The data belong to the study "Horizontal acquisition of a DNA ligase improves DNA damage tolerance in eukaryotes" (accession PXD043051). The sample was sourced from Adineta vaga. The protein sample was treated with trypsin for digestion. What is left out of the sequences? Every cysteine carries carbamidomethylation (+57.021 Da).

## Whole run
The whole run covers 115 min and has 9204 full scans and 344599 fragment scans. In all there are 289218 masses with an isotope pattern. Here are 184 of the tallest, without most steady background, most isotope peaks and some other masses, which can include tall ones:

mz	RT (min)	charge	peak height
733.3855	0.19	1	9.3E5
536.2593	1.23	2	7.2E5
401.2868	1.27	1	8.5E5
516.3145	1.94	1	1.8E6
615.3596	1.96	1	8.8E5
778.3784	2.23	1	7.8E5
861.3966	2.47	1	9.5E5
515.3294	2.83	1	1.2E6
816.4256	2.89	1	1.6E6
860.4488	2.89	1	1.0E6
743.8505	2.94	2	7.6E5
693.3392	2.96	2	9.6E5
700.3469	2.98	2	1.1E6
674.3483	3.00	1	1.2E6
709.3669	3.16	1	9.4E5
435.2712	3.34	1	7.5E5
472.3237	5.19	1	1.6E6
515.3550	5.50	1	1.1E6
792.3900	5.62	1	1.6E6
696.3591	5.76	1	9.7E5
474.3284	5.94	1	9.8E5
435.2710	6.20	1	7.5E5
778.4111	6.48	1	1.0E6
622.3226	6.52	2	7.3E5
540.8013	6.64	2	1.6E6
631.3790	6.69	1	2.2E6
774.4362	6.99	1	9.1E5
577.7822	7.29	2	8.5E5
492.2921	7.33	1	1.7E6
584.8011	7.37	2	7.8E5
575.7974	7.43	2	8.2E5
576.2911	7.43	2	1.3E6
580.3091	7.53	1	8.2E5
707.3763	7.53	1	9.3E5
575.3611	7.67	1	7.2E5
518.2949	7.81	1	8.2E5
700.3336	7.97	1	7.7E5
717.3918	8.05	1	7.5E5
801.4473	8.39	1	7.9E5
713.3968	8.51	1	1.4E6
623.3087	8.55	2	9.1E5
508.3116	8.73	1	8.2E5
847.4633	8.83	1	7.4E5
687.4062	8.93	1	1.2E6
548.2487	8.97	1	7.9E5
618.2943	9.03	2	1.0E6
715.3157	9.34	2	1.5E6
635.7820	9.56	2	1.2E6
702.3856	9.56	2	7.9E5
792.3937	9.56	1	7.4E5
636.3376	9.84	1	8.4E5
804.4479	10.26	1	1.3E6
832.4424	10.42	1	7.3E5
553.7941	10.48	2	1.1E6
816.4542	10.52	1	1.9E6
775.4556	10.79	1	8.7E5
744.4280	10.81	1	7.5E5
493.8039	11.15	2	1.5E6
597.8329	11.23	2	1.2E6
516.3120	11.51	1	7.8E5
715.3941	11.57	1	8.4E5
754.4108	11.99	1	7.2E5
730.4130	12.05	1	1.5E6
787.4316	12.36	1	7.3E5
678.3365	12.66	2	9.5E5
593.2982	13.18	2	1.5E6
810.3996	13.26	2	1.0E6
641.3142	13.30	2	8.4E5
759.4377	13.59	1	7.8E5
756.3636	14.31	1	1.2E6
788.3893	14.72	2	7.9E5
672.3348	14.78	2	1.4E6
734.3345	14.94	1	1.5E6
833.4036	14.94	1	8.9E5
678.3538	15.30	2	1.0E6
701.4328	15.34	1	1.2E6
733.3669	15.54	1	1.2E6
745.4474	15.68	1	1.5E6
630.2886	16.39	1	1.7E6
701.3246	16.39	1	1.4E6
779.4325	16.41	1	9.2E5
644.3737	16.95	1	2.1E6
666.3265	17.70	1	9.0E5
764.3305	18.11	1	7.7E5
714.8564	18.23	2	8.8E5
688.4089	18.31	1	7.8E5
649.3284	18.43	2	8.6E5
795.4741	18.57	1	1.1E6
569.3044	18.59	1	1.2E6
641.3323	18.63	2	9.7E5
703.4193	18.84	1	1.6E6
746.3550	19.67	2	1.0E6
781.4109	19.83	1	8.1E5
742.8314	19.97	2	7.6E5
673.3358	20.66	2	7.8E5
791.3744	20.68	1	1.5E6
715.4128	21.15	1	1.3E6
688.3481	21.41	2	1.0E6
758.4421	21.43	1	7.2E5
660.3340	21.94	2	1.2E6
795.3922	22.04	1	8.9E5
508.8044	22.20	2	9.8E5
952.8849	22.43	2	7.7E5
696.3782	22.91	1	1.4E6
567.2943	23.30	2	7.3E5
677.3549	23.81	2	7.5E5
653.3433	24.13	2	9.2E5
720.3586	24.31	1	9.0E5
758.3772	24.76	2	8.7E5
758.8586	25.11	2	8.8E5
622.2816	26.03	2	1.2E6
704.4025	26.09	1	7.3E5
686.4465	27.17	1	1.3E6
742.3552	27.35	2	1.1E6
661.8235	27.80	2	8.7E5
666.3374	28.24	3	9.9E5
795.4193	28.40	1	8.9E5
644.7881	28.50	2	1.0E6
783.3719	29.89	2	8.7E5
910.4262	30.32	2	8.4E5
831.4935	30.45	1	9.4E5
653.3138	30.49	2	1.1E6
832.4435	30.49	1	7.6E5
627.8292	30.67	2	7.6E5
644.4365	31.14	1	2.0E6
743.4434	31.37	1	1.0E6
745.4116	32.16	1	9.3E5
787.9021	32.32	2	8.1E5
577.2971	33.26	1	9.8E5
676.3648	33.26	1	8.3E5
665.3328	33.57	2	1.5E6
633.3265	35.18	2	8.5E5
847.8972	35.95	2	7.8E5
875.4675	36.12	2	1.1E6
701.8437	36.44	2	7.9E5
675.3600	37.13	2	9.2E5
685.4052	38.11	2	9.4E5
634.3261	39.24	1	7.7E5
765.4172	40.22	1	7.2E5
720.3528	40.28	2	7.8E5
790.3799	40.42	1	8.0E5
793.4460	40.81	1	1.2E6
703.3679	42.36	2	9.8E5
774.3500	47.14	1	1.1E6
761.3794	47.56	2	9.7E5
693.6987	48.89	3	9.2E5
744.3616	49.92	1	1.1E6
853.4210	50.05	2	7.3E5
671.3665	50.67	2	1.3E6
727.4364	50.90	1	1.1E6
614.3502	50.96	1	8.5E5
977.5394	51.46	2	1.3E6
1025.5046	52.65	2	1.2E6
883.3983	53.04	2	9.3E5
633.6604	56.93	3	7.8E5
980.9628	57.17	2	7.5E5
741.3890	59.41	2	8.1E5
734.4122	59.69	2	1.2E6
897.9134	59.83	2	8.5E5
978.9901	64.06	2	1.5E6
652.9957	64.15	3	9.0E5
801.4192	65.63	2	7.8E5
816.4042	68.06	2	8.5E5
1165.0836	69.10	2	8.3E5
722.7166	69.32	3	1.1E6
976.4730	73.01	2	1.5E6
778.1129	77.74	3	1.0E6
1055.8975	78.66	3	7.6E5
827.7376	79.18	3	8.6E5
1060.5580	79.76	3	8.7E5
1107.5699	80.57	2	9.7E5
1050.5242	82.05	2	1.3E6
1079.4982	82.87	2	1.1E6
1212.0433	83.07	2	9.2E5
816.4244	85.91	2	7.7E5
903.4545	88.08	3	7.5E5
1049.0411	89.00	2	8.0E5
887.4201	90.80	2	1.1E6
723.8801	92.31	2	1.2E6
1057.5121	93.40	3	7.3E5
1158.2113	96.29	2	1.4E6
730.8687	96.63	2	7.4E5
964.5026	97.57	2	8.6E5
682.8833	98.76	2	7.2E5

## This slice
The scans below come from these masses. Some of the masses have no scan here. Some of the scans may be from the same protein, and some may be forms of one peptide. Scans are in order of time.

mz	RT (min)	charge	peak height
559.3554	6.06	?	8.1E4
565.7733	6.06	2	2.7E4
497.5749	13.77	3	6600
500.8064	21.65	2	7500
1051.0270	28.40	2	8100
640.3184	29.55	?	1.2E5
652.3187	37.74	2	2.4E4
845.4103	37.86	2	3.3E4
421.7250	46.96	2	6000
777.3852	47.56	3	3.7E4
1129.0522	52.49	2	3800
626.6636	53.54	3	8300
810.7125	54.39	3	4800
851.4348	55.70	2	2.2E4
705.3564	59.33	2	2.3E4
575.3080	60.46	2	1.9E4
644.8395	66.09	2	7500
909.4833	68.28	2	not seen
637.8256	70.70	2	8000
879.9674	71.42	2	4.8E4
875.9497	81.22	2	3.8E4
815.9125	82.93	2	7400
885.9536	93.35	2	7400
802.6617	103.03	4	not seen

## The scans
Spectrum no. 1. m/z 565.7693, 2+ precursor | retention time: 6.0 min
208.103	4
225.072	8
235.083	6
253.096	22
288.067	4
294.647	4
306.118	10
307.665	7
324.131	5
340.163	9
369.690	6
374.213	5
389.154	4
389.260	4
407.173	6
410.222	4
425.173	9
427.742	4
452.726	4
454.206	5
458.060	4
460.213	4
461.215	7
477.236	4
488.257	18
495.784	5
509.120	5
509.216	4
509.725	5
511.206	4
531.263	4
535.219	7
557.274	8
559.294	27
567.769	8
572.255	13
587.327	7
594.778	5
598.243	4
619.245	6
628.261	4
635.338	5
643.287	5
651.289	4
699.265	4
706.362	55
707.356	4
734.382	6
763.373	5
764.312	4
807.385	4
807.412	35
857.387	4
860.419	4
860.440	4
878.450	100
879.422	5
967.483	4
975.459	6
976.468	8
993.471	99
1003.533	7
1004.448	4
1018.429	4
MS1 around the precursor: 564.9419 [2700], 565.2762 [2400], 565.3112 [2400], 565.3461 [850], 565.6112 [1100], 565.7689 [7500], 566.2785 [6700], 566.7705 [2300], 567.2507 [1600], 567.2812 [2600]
Rank 1: HDATFANAQR (near certain)
From: Uncharacterized protein (XAT740_LOCUS49841, A0A816BZI4, Adineta ricciae)
Peak annotations: 374.213 [y3] | 488.257 [y4] | 559.294 [y5] | 706.362 [y6] | 807.412 [y7] | 878.450 [y8] | 993.471 [y9] | 253.096 [b2] | 324.131 [b3] | 425.173 [b4] | 572.255 [b5] | 643.287 [b6] | 860.440 [y8-H2O] | 975.459 [y9-H2O] | 976.468 [y9-NH3] | 235.083 [b2-H2O] | 306.118 [b3-H2O] | 407.173 [b4-H2O]

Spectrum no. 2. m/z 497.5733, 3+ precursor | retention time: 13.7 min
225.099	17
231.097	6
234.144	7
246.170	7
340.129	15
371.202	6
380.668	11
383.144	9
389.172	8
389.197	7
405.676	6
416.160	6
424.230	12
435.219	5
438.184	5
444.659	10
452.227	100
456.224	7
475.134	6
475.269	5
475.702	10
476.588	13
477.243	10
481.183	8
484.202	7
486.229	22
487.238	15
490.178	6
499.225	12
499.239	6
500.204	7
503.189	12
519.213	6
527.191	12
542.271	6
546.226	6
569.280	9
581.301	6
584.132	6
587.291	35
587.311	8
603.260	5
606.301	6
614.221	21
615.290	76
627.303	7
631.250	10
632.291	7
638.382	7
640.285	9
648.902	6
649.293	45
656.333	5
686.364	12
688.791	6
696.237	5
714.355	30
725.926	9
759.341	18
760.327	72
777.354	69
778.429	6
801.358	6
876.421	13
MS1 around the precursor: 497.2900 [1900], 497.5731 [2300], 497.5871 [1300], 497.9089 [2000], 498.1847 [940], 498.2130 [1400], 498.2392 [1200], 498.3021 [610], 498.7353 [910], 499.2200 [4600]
Rank 1: HSLNYVQYDHSK (near certain)
From: Glycosyltransferase 61 catalytic domain-containing protein (EDS130_LOCUS20711, A0A814Q4A4, Adineta ricciae)
Peak annotations: 234.144 [y2] | 371.202 [y3] | 486.229 [y4] | 649.293 [y5] | 777.354 [y6] | 389.172 [y6++] | 876.421 [y7] | 225.099 [b2] | 452.227 [b4] | 615.290 [b5] | 714.355 [b6] | 759.341 [y6-H2O] | 760.327 [y6-NH3] | 380.668 [y6-NH3++] | 424.230 [a4] | 587.291 [a5] | 686.364 [a6] | 503.189 [YDHS internal]

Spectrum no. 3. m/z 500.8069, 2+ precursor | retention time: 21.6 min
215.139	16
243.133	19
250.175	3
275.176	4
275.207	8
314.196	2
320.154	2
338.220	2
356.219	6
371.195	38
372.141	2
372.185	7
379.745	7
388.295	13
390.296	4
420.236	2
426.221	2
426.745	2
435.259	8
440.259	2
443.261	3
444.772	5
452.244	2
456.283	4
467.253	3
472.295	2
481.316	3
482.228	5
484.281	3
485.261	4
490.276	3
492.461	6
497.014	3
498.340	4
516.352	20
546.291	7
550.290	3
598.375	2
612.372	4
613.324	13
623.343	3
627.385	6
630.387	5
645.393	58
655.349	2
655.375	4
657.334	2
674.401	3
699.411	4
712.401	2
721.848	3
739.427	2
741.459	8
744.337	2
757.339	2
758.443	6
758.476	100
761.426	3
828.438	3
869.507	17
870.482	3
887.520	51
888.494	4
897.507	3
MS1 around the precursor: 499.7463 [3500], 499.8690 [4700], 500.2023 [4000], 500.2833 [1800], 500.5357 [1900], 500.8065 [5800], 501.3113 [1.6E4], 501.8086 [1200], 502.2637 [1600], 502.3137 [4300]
Rank 1: LELEQIKK (near certain)
From: Uncharacterized protein (XAT740_LOCUS49841, A0A816BZI4, Adineta ricciae)
Peak annotations: 275.207 [y2] | 388.295 [y3] | 516.352 [y4] | 645.393 [y5] | 758.476 [y6] | 379.745 [y6++] | 887.520 [y7] | 243.133 [b2] | 356.219 [b3] | 485.261 [b4] | 613.324 [b5] | 498.340 [y4-H2O] | 627.385 [y5-H2O] | 314.196 [y5-H2O++] | 741.459 [y6-NH3] | 869.507 [y7-H2O] | 870.482 [y7-NH3] | 435.259 [y7-H2O++] | 467.253 [b4-H2O] | 215.139 [a2] | 371.195 [LEQ internal]

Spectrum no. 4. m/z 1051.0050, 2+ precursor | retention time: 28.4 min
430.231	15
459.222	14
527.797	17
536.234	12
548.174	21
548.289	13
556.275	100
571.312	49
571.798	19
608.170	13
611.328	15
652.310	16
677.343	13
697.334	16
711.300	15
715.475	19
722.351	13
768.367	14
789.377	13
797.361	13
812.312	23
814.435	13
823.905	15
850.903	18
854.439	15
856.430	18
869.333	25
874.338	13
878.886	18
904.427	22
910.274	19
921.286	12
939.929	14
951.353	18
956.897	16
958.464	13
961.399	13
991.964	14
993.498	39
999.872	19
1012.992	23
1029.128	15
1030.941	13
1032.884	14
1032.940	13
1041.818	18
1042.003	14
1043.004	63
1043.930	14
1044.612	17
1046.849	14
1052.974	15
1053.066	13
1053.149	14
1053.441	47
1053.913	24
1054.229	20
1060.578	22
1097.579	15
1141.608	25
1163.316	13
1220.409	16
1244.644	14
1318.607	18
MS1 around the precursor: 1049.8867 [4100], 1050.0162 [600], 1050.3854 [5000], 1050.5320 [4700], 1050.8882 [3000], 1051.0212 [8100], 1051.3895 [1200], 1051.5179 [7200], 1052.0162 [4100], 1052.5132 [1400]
Rank 1: no confident match

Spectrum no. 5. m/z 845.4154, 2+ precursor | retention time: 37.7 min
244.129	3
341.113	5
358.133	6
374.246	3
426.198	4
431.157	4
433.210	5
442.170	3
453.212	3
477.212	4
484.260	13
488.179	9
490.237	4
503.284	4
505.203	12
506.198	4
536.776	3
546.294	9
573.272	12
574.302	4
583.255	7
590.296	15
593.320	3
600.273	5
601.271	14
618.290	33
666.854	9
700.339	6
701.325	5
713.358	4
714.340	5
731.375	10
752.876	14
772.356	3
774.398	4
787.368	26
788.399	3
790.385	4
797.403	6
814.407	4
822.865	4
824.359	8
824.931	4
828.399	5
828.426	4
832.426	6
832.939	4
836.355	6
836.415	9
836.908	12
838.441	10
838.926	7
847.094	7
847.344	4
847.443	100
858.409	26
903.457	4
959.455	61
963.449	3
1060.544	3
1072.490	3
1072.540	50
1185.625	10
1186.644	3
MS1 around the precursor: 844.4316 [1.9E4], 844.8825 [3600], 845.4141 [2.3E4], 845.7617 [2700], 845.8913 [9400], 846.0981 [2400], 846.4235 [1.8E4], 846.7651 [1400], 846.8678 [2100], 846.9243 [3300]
Rank 1: GQGDFIITASTDHTAR (likely); or GQGDFILTASTDHTAR (long shot)
The sequence fits with Ile and with Leu.
From: EF-hand domain-containing protein (EDS130_LOCUS16534, A0A814J537, Adineta ricciae)
Peak annotations, taking the likeliest candidate: 484.260 [y4] | 700.339 [y6] | 787.368 [y7] | 858.409 [y8] | 959.455 [y9] | 1072.540 [y10] | 536.776 [y10++] | 1185.625 [y11] | 593.320 [y11++] | 666.854 [y12++] | 752.876 [y14++] | 358.133 [b4] | 505.203 [b5] | 618.290 [b6] | 731.375 [b7] | 832.426 [b8] | 903.457 [b9] | 341.113 [b4-NH3] | 488.179 [b5-NH3] | 600.273 [b6-H2O] | 601.271 [b6-NH3] | 713.358 [b7-H2O] | 714.340 [b7-NH3] | 814.407 [b8-H2O] | 477.212 [a5] | 590.296 [a6] | 836.415 [precursor-H2O++] | 836.908 [precursor-NH3++] | 374.246 [FII internal] | 433.210 [GDFI internal]

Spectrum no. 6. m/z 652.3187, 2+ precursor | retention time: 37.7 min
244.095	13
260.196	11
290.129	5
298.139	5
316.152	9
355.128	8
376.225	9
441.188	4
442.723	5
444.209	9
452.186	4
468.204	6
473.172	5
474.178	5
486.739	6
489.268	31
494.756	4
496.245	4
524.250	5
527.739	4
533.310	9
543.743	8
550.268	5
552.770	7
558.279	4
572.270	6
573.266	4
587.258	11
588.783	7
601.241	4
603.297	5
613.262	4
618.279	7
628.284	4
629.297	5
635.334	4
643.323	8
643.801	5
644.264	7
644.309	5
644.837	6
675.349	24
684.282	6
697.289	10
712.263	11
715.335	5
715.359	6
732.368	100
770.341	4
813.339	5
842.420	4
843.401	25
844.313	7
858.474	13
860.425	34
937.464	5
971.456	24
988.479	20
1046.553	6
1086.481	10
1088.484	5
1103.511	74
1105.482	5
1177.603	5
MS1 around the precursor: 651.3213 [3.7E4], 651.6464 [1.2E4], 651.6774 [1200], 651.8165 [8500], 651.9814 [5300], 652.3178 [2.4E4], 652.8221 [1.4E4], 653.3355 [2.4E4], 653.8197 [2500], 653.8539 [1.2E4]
Rank 1: SIDQQGWNDIK (near certain)
From: Uncharacterized protein (XAT740_LOCUS49841, A0A816BZI4, Adineta ricciae)
Peak annotations: 260.196 [y2] | 489.268 [y4] | 675.349 [y5] | 732.368 [y6] | 860.425 [y7] | 988.479 [y8] | 1103.511 [y9] | 316.152 [b3] | 444.209 [b4] | 572.270 [b5] | 629.297 [b6] | 715.335 [y6-NH3] | 842.420 [y7-H2O] | 843.401 [y7-NH3] | 971.456 [y8-NH3] | 1086.481 [y9-NH3] | 543.743 [y9-NH3++] | 298.139 [b3-H2O] | 643.323 [precursor-H2O++] | 643.801 [precursor-NH3++] | 244.095 [DQ internal] | 644.309 [precursor-NH3++ iso1]

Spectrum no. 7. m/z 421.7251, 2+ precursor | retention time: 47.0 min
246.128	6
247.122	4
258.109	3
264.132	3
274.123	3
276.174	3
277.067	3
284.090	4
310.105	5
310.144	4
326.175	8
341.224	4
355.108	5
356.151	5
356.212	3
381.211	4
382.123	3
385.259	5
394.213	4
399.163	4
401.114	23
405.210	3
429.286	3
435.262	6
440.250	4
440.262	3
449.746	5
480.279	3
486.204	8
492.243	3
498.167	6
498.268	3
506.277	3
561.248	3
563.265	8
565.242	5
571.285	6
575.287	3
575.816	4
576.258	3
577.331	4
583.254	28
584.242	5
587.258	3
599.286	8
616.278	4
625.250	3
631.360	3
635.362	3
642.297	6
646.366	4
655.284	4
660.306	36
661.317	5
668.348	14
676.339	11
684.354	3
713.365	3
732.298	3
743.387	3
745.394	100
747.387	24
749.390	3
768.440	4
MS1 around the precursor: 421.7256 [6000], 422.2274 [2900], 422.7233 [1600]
Rank 1: no reliable match

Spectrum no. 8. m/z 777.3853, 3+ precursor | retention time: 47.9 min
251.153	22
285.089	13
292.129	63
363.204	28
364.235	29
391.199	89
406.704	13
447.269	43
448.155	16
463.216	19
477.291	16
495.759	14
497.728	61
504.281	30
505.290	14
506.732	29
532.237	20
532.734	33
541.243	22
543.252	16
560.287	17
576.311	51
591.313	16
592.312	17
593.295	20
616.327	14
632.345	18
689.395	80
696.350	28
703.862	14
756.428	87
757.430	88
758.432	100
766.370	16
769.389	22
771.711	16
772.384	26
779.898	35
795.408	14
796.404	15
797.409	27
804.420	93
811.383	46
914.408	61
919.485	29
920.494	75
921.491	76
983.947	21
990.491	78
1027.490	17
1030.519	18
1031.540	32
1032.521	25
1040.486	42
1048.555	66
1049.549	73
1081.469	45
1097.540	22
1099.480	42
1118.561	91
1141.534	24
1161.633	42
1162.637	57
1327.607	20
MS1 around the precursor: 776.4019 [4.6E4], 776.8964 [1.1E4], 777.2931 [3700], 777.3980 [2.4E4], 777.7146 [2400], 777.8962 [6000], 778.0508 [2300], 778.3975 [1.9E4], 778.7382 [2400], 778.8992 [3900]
Rank 1: HLITCADNSSIGAWDIESGRK (near certain)
From: EF-hand domain-containing protein (EDS130_LOCUS16534, A0A814J537, Adineta ricciae)
Peak annotations: 447.269 [y4] | 576.311 [y5] | 689.395 [y6] | 804.420 [y7] | 990.491 [y8] | 495.759 [y8++] | 1118.561 [y10] | 616.327 [y11++] | 983.947 [y18++] | 1040.486 [y19++] | 251.153 [b2] | 364.235 [b3] | 696.350 [b6] | 811.383 [b7] | 463.216 [b8++] | 506.732 [b9++] | 1099.480 [b10] | 497.728 [b9-H2O++] | 1081.469 [b10-H2O] | 541.243 [b10-H2O++] | 771.711 [precursor-NH3+++]

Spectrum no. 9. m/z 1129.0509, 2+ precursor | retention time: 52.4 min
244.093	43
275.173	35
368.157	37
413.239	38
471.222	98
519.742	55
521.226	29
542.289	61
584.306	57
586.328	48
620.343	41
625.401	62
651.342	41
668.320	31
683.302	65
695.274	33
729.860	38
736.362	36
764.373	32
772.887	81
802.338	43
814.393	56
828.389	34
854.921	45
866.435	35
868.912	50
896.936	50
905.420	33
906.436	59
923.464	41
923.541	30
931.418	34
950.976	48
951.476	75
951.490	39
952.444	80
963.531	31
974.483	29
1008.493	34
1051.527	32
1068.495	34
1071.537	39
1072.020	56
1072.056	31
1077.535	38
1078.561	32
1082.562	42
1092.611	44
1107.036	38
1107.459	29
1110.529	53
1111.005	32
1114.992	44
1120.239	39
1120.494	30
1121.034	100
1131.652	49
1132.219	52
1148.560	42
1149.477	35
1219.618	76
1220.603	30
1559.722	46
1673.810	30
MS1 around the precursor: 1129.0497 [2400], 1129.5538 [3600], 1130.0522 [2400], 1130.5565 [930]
Rank 1: DQNLVETHTAPISCAVYNPK (very likely)
From: a variant or close relative of EF-hand domain-containing protein (EDS130_LOCUS16534, A0A814J537, Adineta ricciae)
Peak annotations: 620.343 [y5] | 1051.527 [y9] | 1219.618 [y11] | 1071.537 [y19++] | 244.093 [b2] | 471.222 [b4] | 868.912 [b16++]

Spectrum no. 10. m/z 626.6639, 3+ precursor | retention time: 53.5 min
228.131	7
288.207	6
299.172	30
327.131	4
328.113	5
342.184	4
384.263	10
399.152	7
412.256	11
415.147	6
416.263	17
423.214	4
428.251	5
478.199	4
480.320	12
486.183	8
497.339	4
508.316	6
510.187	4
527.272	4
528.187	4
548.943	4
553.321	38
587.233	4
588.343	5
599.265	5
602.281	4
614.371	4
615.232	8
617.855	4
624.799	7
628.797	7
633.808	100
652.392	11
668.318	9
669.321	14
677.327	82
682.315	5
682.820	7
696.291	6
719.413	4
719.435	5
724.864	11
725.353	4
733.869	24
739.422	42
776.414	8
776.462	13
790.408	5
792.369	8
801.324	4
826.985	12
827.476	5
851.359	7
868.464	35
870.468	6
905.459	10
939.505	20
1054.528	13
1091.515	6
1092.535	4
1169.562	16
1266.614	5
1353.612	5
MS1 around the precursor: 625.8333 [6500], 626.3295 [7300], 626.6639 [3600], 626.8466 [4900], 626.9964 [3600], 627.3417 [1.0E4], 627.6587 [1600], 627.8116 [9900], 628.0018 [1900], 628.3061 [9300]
Rank 1: ALNLVSPDN[Deamidated]AETVHQIR (toss-up)
From: Uncharacterized protein (XAT740_LOCUS49841, A0A816BZI4, Adineta ricciae), if the peptide is right
Peak annotations: 288.207 [y2] | 416.263 [y3] | 553.321 [y4] | 652.392 [y5] | 733.869 [y13++] | 790.408 [y14++] | 527.272 [y14+++] | 299.172 [b3] | 412.256 [b4] | 724.864 [y13-H2O++] | 725.353 [y13-NH3++] | 384.263 [a4] | 328.113 [PDN[Deamidated] internal] | 399.152 [PDN[Deamidated]A internal] | 415.147 [SPDN[Deamidated] internal]

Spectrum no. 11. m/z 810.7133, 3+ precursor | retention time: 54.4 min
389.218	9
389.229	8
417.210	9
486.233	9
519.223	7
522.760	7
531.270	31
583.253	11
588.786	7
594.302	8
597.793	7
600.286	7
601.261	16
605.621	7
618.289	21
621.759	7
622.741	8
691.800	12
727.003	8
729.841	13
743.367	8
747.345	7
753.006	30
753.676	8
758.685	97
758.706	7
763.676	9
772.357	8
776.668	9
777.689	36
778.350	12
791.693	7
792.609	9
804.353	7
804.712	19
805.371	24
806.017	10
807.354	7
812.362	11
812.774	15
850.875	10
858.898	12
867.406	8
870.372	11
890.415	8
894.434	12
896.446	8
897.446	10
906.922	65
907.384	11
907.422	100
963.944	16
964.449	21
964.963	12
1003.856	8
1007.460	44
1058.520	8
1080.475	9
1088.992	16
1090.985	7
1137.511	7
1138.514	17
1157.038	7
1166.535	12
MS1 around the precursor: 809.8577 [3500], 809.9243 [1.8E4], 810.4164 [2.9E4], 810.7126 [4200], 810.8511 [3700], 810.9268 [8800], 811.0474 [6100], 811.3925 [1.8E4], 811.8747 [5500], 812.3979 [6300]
Rank 1: VGPYSNPQETYHYYSLPVCR (very likely)
From: Transmembrane 9 superfamily member (EDS130_LOCUS17046, A0A814JW92, Adineta ricciae)
Peak annotations: 531.270 [y4] | 597.793 [y9++] | 729.841 [y11++] | 906.922 [y14++] | 963.944 [y15++] | 1007.460 [y16++] | 1088.992 [y17++] | 1137.511 [y18++] | 758.685 [y18+++] | 777.689 [y19+++] | 417.210 [b4] | 618.289 [b6] | 588.786 [y9-H2O++] | 1080.475 [y17-NH3++] | 1157.038 [y19-H2O++] | 486.233 [b5-H2O] | 600.286 [b6-H2O] | 601.261 [b6-NH3] | 389.218 [a4] | 804.712 [precursor-H2O+++] | 907.422 [y14++ iso1] | 964.449 [y15++ iso1]

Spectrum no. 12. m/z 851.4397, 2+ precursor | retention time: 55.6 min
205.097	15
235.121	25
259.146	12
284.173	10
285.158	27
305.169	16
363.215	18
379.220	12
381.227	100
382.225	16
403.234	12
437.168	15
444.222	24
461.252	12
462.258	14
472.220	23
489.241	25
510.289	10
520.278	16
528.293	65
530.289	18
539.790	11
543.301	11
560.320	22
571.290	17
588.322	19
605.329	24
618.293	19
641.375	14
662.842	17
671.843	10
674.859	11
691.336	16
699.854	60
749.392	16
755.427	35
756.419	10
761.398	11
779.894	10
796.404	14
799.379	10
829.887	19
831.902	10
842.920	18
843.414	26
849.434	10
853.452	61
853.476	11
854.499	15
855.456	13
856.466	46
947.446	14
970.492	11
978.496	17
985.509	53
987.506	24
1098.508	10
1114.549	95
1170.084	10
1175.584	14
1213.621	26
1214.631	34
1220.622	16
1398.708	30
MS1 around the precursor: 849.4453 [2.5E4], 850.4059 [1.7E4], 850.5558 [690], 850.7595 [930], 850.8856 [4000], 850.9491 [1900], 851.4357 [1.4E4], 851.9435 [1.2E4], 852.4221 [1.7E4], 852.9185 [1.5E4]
Rank 1: GFVGQVEETNLFPHK (near certain)
From: Transmembrane 9 superfamily member (EDS130_LOCUS17046, A0A814JW92, Adineta ricciae)
Peak annotations: 284.173 [y2] | 381.227 [y3] | 528.293 [y4] | 641.375 [y5] | 755.427 [y6] | 856.466 [y7] | 985.509 [y8] | 1114.549 [y9] | 1213.621 [y10] | 1398.708 [y12] | 699.854 [y12++] | 749.392 [y13++] | 205.097 [b2] | 489.241 [b5] | 588.322 [b6] | 947.446 [b9] | 363.215 [y3-H2O] | 662.842 [y11-NH3++] | 691.336 [y12-NH3++] | 472.220 [b5-NH3] | 571.290 [b6-NH3] | 461.252 [a5] | 560.320 [a6] | 842.920 [precursor-NH3++] | 235.121 [PH internal] | 285.158 [VGQ internal] | 843.414 [precursor-NH3++ iso1] | 1214.631 [y10 iso1]

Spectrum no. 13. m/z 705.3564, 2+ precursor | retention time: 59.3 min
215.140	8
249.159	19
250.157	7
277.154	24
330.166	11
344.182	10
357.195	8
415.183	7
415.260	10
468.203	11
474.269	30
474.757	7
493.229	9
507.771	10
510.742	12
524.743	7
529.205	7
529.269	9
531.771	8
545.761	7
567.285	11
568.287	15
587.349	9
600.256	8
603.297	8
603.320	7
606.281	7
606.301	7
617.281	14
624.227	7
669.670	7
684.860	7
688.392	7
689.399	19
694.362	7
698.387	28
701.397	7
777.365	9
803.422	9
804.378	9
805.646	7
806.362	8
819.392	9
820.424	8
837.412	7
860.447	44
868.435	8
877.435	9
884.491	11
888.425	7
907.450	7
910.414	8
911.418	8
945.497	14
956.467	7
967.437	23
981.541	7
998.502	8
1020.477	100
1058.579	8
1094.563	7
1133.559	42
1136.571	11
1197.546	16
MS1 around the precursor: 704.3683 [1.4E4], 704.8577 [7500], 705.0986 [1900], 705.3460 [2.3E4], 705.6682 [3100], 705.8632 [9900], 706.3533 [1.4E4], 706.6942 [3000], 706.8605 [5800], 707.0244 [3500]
Rank 1: YLICGDTLGELR (near certain)
From: EF-hand domain-containing protein (EDS130_LOCUS16534, A0A814J537, Adineta ricciae)
Peak annotations: 474.269 [y4] | 587.349 [y5] | 688.392 [y6] | 803.422 [y7] | 860.447 [y8] | 1020.477 [y9] | 510.742 [y9++] | 1133.559 [y10] | 567.285 [y10++] | 277.154 [b2] | 249.159 [a2] | 330.166 [DTL internal]

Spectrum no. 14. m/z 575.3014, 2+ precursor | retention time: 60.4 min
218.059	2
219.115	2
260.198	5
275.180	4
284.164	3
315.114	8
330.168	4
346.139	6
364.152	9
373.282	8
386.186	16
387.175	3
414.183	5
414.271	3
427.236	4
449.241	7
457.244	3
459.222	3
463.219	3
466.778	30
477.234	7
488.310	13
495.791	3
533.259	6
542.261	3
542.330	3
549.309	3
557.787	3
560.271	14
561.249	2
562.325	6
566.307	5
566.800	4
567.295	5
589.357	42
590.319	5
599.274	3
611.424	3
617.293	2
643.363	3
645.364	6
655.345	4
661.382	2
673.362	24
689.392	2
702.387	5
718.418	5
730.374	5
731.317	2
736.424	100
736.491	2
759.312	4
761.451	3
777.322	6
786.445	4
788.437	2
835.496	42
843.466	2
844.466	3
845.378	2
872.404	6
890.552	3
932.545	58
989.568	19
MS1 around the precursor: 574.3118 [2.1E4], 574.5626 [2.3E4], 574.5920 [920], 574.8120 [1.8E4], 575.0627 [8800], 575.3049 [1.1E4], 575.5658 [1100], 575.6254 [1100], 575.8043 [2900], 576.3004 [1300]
Rank 1: CGPVFTELVK (near certain)
From: Uncharacterized protein (XAT740_LOCUS49841, A0A816BZI4, Adineta ricciae)
Peak annotations: 488.310 [y4] | 589.357 [y5] | 736.424 [y6] | 835.496 [y7] | 932.545 [y8] | 466.778 [y8++] | 989.568 [y9] | 218.059 [b2] | 315.114 [b3] | 414.183 [b4] | 561.249 [b5] | 718.418 [y6-H2O] | 386.186 [a4] | 533.259 [a5] | 477.234 [VFTE internal]

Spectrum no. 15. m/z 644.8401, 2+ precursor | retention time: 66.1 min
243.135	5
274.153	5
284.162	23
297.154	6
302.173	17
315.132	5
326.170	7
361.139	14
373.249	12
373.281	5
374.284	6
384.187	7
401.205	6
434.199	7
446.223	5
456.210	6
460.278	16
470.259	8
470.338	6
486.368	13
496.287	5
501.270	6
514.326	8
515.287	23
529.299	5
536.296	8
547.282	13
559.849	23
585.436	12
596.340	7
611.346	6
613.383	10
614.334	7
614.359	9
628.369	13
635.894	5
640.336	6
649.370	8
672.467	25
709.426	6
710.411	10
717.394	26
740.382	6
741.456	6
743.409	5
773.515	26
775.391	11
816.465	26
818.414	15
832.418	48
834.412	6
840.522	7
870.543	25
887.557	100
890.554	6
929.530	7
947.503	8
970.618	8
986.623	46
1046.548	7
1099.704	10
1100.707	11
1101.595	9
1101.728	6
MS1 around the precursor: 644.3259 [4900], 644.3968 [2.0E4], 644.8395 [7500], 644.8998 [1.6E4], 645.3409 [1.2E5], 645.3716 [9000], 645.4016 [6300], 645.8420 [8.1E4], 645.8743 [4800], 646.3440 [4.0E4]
Rank 1: ELTLGEVLSGDR (very likely)
From: Transmembrane 9 superfamily member (EDS130_LOCUS17046, A0A814JW92, Adineta ricciae)
Peak annotations: 434.199 [y4] | 547.282 [y5] | 775.391 [y7] | 832.418 [y8] | 1046.548 [y10] | 243.135 [b2] | 326.170 [b3-H2O]

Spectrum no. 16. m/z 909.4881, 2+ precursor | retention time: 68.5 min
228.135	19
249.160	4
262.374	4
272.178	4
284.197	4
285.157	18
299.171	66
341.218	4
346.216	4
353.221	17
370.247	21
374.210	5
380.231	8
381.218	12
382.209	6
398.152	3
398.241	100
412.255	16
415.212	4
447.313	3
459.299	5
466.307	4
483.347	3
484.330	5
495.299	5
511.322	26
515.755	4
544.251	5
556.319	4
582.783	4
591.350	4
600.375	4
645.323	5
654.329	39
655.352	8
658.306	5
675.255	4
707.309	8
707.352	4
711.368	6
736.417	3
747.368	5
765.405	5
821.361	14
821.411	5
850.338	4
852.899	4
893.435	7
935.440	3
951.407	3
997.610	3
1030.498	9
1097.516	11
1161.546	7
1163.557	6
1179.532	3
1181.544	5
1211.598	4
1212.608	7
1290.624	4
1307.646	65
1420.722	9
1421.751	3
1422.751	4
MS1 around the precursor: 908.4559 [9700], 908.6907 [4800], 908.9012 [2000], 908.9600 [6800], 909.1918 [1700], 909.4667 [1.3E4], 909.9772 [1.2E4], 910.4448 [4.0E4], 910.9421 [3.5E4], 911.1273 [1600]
Rank 1: INAVIPLYINYEHMK (near certain)
From: Uncharacterized protein (XAT740_LOCUS49841, A0A816BZI4, Adineta ricciae)
Peak annotations: 415.212 [y3] | 544.251 [y4] | 707.309 [y5] | 821.361 [y6] | 1097.516 [y8] | 1307.646 [y10] | 654.329 [y10++] | 1420.722 [y11] | 228.135 [b2] | 299.171 [b3] | 398.241 [b4] | 511.322 [b5] | 997.610 [b9] | 1290.624 [y10-NH3] | 645.323 [y10-H2O++] | 380.231 [b4-H2O] | 381.218 [b4-NH3] | 591.350 [b6-NH3] | 370.247 [a4] | 284.197 [AVI internal] | 285.157 [NAV internal] | 374.210 [PLY internal] | 398.152 [EHM internal]

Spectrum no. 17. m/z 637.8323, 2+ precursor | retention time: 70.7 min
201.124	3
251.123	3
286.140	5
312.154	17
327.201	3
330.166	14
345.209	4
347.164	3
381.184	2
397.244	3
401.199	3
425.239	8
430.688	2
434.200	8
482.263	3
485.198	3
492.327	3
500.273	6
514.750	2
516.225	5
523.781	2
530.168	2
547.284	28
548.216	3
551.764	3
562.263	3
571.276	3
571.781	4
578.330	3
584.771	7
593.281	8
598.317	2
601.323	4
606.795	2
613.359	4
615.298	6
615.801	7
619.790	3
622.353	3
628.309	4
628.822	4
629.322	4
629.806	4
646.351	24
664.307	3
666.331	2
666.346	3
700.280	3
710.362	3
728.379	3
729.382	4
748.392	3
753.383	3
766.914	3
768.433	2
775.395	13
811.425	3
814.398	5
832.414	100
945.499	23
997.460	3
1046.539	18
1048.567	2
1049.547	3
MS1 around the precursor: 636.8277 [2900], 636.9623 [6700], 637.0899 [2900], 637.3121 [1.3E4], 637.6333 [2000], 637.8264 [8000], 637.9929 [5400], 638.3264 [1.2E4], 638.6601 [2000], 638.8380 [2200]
Rank 1: DLTLGEVLSGDR (near certain)
From: a variant or close relative of Transmembrane 9 superfamily member (EDS130_LOCUS17046, A0A814JW92, Adineta ricciae)
Peak annotations: 347.164 [y3] | 434.200 [y4] | 547.284 [y5] | 646.351 [y6] | 775.395 [y7] | 832.414 [y8] | 945.499 [y9] | 1046.539 [y10] | 523.781 [y10++] | 330.166 [b3] | 500.273 [b5] | 629.322 [b6] | 728.379 [b7] | 814.398 [y8-H2O] | 312.154 [b3-H2O] | 425.239 [b4-H2O] | 482.263 [b5-H2O] | 710.362 [b7-H2O] | 201.124 [a2] | 601.323 [a6] | 628.822 [precursor-H2O++] | 286.140 [GEV internal]

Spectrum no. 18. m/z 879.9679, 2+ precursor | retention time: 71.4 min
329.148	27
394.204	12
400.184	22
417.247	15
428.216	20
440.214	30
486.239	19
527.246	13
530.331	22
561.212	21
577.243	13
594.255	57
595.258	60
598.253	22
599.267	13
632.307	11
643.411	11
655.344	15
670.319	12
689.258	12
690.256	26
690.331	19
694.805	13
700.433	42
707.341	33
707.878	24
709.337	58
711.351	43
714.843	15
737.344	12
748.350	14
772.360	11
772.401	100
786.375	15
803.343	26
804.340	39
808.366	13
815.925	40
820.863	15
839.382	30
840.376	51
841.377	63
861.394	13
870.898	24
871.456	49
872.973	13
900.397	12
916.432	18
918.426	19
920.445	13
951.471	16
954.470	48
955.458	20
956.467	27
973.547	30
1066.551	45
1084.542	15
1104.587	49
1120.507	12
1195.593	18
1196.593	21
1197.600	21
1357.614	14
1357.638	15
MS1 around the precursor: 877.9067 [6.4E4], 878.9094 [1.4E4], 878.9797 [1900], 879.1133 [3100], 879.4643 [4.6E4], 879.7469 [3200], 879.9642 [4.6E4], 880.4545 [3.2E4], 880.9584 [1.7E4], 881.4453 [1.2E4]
Rank 1: KSPDNIMCLGILIER (near certain)
From: Uncharacterized protein (XAT740_LOCUS49841, A0A816BZI4, Adineta ricciae)
Peak annotations: 417.247 [y3] | 530.331 [y4] | 643.411 [y5] | 700.433 [y6] | 973.547 [y8] | 1104.587 [y9] | 772.401 [y13++] | 815.925 [y14++] | 428.216 [b4] | 655.344 [b6] | 786.375 [b7] | 871.456 [precursor-NH3++] | 440.214 [PDNI internal]

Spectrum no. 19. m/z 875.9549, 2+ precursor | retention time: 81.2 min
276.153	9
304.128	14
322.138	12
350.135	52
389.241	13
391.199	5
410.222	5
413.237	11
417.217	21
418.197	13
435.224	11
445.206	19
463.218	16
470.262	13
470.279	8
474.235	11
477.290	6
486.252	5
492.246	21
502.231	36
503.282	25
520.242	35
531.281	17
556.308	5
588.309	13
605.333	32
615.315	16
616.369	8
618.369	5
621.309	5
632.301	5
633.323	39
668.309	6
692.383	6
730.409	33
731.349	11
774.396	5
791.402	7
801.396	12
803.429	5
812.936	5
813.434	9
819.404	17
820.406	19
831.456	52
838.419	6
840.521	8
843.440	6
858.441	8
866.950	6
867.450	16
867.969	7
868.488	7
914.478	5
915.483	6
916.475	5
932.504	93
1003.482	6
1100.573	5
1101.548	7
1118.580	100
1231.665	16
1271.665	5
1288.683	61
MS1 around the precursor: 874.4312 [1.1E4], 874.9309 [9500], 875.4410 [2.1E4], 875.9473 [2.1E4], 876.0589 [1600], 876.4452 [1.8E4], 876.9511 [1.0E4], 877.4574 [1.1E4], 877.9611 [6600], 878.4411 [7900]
Rank 1: EGYLGLWTTNLNLEK (near certain)
From: EF-hand domain-containing protein (EDS130_LOCUS16534, A0A814J537, Adineta ricciae)
Peak annotations: 276.153 [y2] | 389.241 [y3] | 503.282 [y4] | 616.369 [y5] | 730.409 [y6] | 831.456 [y7] | 932.504 [y8] | 1118.580 [y9] | 1231.665 [y10] | 1288.683 [y11] | 350.135 [b3] | 463.218 [b4] | 520.242 [b5] | 633.323 [b6] | 819.404 [b7] | 486.252 [y4-NH3] | 915.483 [y8-NH3] | 1100.573 [y9-H2O] | 1101.548 [y9-NH3] | 1271.665 [y11-NH3] | 692.383 [y12-H2O++] | 445.206 [b4-H2O] | 502.231 [b5-H2O] | 615.315 [b6-H2O] | 801.396 [b7-H2O] | 1003.482 [b9-H2O] | 322.138 [a3] | 435.224 [a4] | 492.246 [a5] | 605.333 [a6] | 866.950 [precursor-H2O++] | 867.450 [precursor-NH3++] | 391.199 [GYLG internal] | 470.262 [LNLE internal] | 470.279 [LGLW internal]

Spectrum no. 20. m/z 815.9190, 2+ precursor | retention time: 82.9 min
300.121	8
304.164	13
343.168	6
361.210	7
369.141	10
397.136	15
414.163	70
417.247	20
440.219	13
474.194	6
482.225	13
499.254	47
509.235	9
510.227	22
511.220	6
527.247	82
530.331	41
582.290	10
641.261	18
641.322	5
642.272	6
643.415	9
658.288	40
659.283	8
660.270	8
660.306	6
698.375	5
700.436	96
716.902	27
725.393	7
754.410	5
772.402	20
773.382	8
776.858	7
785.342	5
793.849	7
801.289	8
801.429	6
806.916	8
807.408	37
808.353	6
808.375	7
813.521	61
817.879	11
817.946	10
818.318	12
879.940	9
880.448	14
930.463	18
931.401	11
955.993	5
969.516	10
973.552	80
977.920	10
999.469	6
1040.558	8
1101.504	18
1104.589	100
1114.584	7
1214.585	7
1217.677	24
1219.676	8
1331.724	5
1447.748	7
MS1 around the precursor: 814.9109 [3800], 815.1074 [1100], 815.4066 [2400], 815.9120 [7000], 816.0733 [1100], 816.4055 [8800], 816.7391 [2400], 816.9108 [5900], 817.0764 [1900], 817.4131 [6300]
Compared with scan 18, this peptide measures about 128.10 Da lighter. Recurring here: that scan's y3, y4, y5, y6, y8, y9 and y13++. Moved by the same mass: scan 18's b4 to 300.121 (b3 here), b6 to 527.247 (b5 here), b7 to 658.288 (b6 here).
Rank 1: SPDNIMCLGILIER (near certain)
From: Uncharacterized protein (XAT740_LOCUS49841, A0A816BZI4, Adineta ricciae)
Peak annotations: 304.164 [y2] | 417.247 [y3] | 530.331 [y4] | 643.415 [y5] | 700.436 [y6] | 813.521 [y7] | 973.552 [y8] | 1104.589 [y9] | 1217.677 [y10] | 1331.724 [y11] | 772.402 [y13++] | 300.121 [b3] | 414.163 [b4] | 527.247 [b5] | 658.288 [b6] | 818.318 [b7] | 931.401 [b8] | 1101.504 [b10] | 1214.585 [b11] | 397.136 [b4-NH3] | 509.235 [b5-H2O] | 641.261 [b6-NH3] | 801.289 [b7-NH3] | 499.254 [a5] | 806.916 [precursor-H2O++] | 807.408 [precursor-NH3++]

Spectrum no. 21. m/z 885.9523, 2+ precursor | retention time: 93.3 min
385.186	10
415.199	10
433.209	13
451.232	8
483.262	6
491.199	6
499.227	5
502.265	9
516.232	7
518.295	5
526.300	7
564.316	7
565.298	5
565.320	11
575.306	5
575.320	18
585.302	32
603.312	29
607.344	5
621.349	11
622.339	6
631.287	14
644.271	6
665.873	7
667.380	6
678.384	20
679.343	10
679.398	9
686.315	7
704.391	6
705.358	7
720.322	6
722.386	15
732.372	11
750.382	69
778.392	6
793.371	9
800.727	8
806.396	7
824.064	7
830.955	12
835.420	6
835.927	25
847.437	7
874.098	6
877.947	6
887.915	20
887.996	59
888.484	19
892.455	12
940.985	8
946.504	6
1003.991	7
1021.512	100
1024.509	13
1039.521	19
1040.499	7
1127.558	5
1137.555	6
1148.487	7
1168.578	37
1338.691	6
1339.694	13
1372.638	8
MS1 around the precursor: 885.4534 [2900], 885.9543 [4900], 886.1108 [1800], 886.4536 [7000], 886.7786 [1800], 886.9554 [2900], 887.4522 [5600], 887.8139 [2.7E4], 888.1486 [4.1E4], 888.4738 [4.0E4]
Rank 1: TPSFGLFPMDLYLNR (near certain)
From: EF-hand domain-containing protein (EDS130_LOCUS16534, A0A814J537, Adineta ricciae)
Peak annotations: 565.320 [y4] | 678.384 [y5] | 1021.512 [y8] | 1168.578 [y9] | 1338.691 [y11] | 835.420 [y14++] | 433.209 [b4] | 603.312 [b6] | 750.382 [b7] | 847.437 [b8] | 502.265 [y8-H2O++] | 778.392 [y13-NH3++] | 415.199 [b4-H2O] | 585.302 [b6-H2O] | 732.372 [b7-H2O] | 575.320 [a6] | 722.386 [a7] | 491.199 [FPMD internal]

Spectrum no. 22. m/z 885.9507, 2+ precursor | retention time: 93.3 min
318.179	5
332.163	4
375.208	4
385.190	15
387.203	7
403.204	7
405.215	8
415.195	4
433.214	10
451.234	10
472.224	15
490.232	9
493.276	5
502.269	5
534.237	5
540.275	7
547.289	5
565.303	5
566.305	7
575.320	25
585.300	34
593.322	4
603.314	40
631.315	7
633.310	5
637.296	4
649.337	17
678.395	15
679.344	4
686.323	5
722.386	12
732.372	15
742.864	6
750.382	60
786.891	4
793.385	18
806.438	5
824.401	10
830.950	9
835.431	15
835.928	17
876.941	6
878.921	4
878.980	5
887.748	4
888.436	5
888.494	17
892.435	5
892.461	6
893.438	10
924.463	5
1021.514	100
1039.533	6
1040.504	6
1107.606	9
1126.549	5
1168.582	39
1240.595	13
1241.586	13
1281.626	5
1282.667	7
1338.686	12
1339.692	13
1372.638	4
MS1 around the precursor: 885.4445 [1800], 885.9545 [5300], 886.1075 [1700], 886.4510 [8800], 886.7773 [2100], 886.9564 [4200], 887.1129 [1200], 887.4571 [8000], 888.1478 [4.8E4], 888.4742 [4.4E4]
Same precursor as scan 21 and at about the same time. The peaks in common include that scan's b4, b6, b7, y5, y8, y9, y11 and y14++.
Rank 1: TPSFGLFPMDLYLNR (near certain)
From: EF-hand domain-containing protein (EDS130_LOCUS16534, A0A814J537, Adineta ricciae)
Peak annotations: 565.303 [y4] | 678.395 [y5] | 924.463 [y7] | 1021.514 [y8] | 1168.582 [y9] | 1338.686 [y11] | 786.891 [y13++] | 835.431 [y14++] | 433.214 [b4] | 490.232 [b5] | 603.314 [b6] | 750.382 [b7] | 415.195 [b4-H2O] | 472.224 [b5-H2O] | 585.300 [b6-H2O] | 732.372 [b7-H2O] | 405.215 [a4] | 575.320 [a6] | 722.386 [a7] | 876.941 [precursor-H2O++] | 318.179 [FGL internal] | 332.163 [PSF internal] | 502.269 [PSFGL internal] | 649.337 [PSFGLF internal] | 835.928 [y14++ iso1] | 1339.692 [y11 iso1]

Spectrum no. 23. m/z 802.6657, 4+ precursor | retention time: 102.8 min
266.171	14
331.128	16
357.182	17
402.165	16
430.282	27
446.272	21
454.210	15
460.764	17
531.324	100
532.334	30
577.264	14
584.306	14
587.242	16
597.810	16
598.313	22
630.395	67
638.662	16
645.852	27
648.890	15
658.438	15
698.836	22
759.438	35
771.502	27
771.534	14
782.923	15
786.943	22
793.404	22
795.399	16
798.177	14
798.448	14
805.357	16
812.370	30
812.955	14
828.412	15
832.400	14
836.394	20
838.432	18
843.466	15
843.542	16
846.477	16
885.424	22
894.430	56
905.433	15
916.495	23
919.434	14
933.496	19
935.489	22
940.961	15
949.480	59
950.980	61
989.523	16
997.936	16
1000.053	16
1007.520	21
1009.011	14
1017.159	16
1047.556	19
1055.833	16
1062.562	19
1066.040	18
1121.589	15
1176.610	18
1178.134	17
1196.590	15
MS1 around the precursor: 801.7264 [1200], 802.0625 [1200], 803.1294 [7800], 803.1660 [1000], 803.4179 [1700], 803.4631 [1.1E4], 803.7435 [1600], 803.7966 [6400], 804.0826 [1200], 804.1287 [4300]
Rank 1: none found

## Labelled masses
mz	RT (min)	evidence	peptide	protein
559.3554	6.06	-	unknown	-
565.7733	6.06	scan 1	HDATFANAQR	Uncharacterized protein (A0A816BZI4)
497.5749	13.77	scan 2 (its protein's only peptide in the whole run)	HSLNYVQYDHSK	Glycosyltransferase 61 catalytic domain-containing protein (A0A814Q4A4) (rests on one peptide)
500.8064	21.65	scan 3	LELEQIKK	Uncharacterized protein (A0A816BZI4)
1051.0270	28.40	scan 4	unknown	-
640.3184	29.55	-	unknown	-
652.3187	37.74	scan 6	SIDQQGWNDIK	Uncharacterized protein (A0A816BZI4)
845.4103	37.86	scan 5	GQGDFIITASTDHTAR (I or L uncertain)	EF-hand domain-containing protein (A0A814J537)
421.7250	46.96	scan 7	unknown	-
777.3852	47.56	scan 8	HLITCADNSSIGAWDIESGRK	EF-hand domain-containing protein (A0A814J537)
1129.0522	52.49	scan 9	DQNLVETHTAPISCAVYNPK	a variant or close relative of EF-hand domain-containing protein (A0A814J537)
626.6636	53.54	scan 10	ALNLVSPDN[Deamidated]AETVHQIR (uncertain)	Uncharacterized protein (A0A816BZI4), if the peptide is right
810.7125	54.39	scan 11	VGPYSNPQETYHYYSLPVCR	Transmembrane 9 superfamily member (A0A814JW92)
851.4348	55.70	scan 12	GFVGQVEETNLFPHK	Transmembrane 9 superfamily member (A0A814JW92)
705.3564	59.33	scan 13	YLICGDTLGELR	EF-hand domain-containing protein (A0A814J537)
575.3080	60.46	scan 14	CGPVFTELVK	Uncharacterized protein (A0A816BZI4)
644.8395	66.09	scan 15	ELTLGEVLSGDR	Transmembrane 9 superfamily member (A0A814JW92)
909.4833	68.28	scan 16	INAVIPLYINYEHMK	Uncharacterized protein (A0A816BZI4)
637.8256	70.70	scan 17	DLTLGEVLSGDR	a variant or close relative of Transmembrane 9 superfamily member (A0A814JW92)
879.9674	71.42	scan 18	KSPDNIMCLGILIER	Uncharacterized protein (A0A816BZI4)
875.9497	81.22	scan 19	EGYLGLWTTNLNLEK	EF-hand domain-containing protein (A0A814J537)
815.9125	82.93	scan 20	SPDNIMCLGILIER	Uncharacterized protein (A0A816BZI4)
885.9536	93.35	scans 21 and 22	TPSFGLFPMDLYLNR	EF-hand domain-containing protein (A0A814J537)
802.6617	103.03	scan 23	unknown	-

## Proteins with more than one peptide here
- Scans 1, 3, 6, 14, 16, 18 and 20: 7 peptides of Uncharacterized protein (XAT740_LOCUS49841, A0A816BZI4, Adineta ricciae). These scans cover residues 141-148, 182-191, 221-231, 252-266, 325-339 and 661-670 of its 779 residues. Scan 10 may belong here too.
- Scans 5, 8, 9, 13, 19, 21 and 22: 6 peptides of EF-hand domain-containing protein (EDS130_LOCUS16534, A0A814J537, Adineta ricciae) or of its close relatives.
- Scans 11, 12, 15 and 17: 4 peptides of Transmembrane 9 superfamily member (EDS130_LOCUS17046, A0A814JW92, Adineta ricciae) or of its close relatives.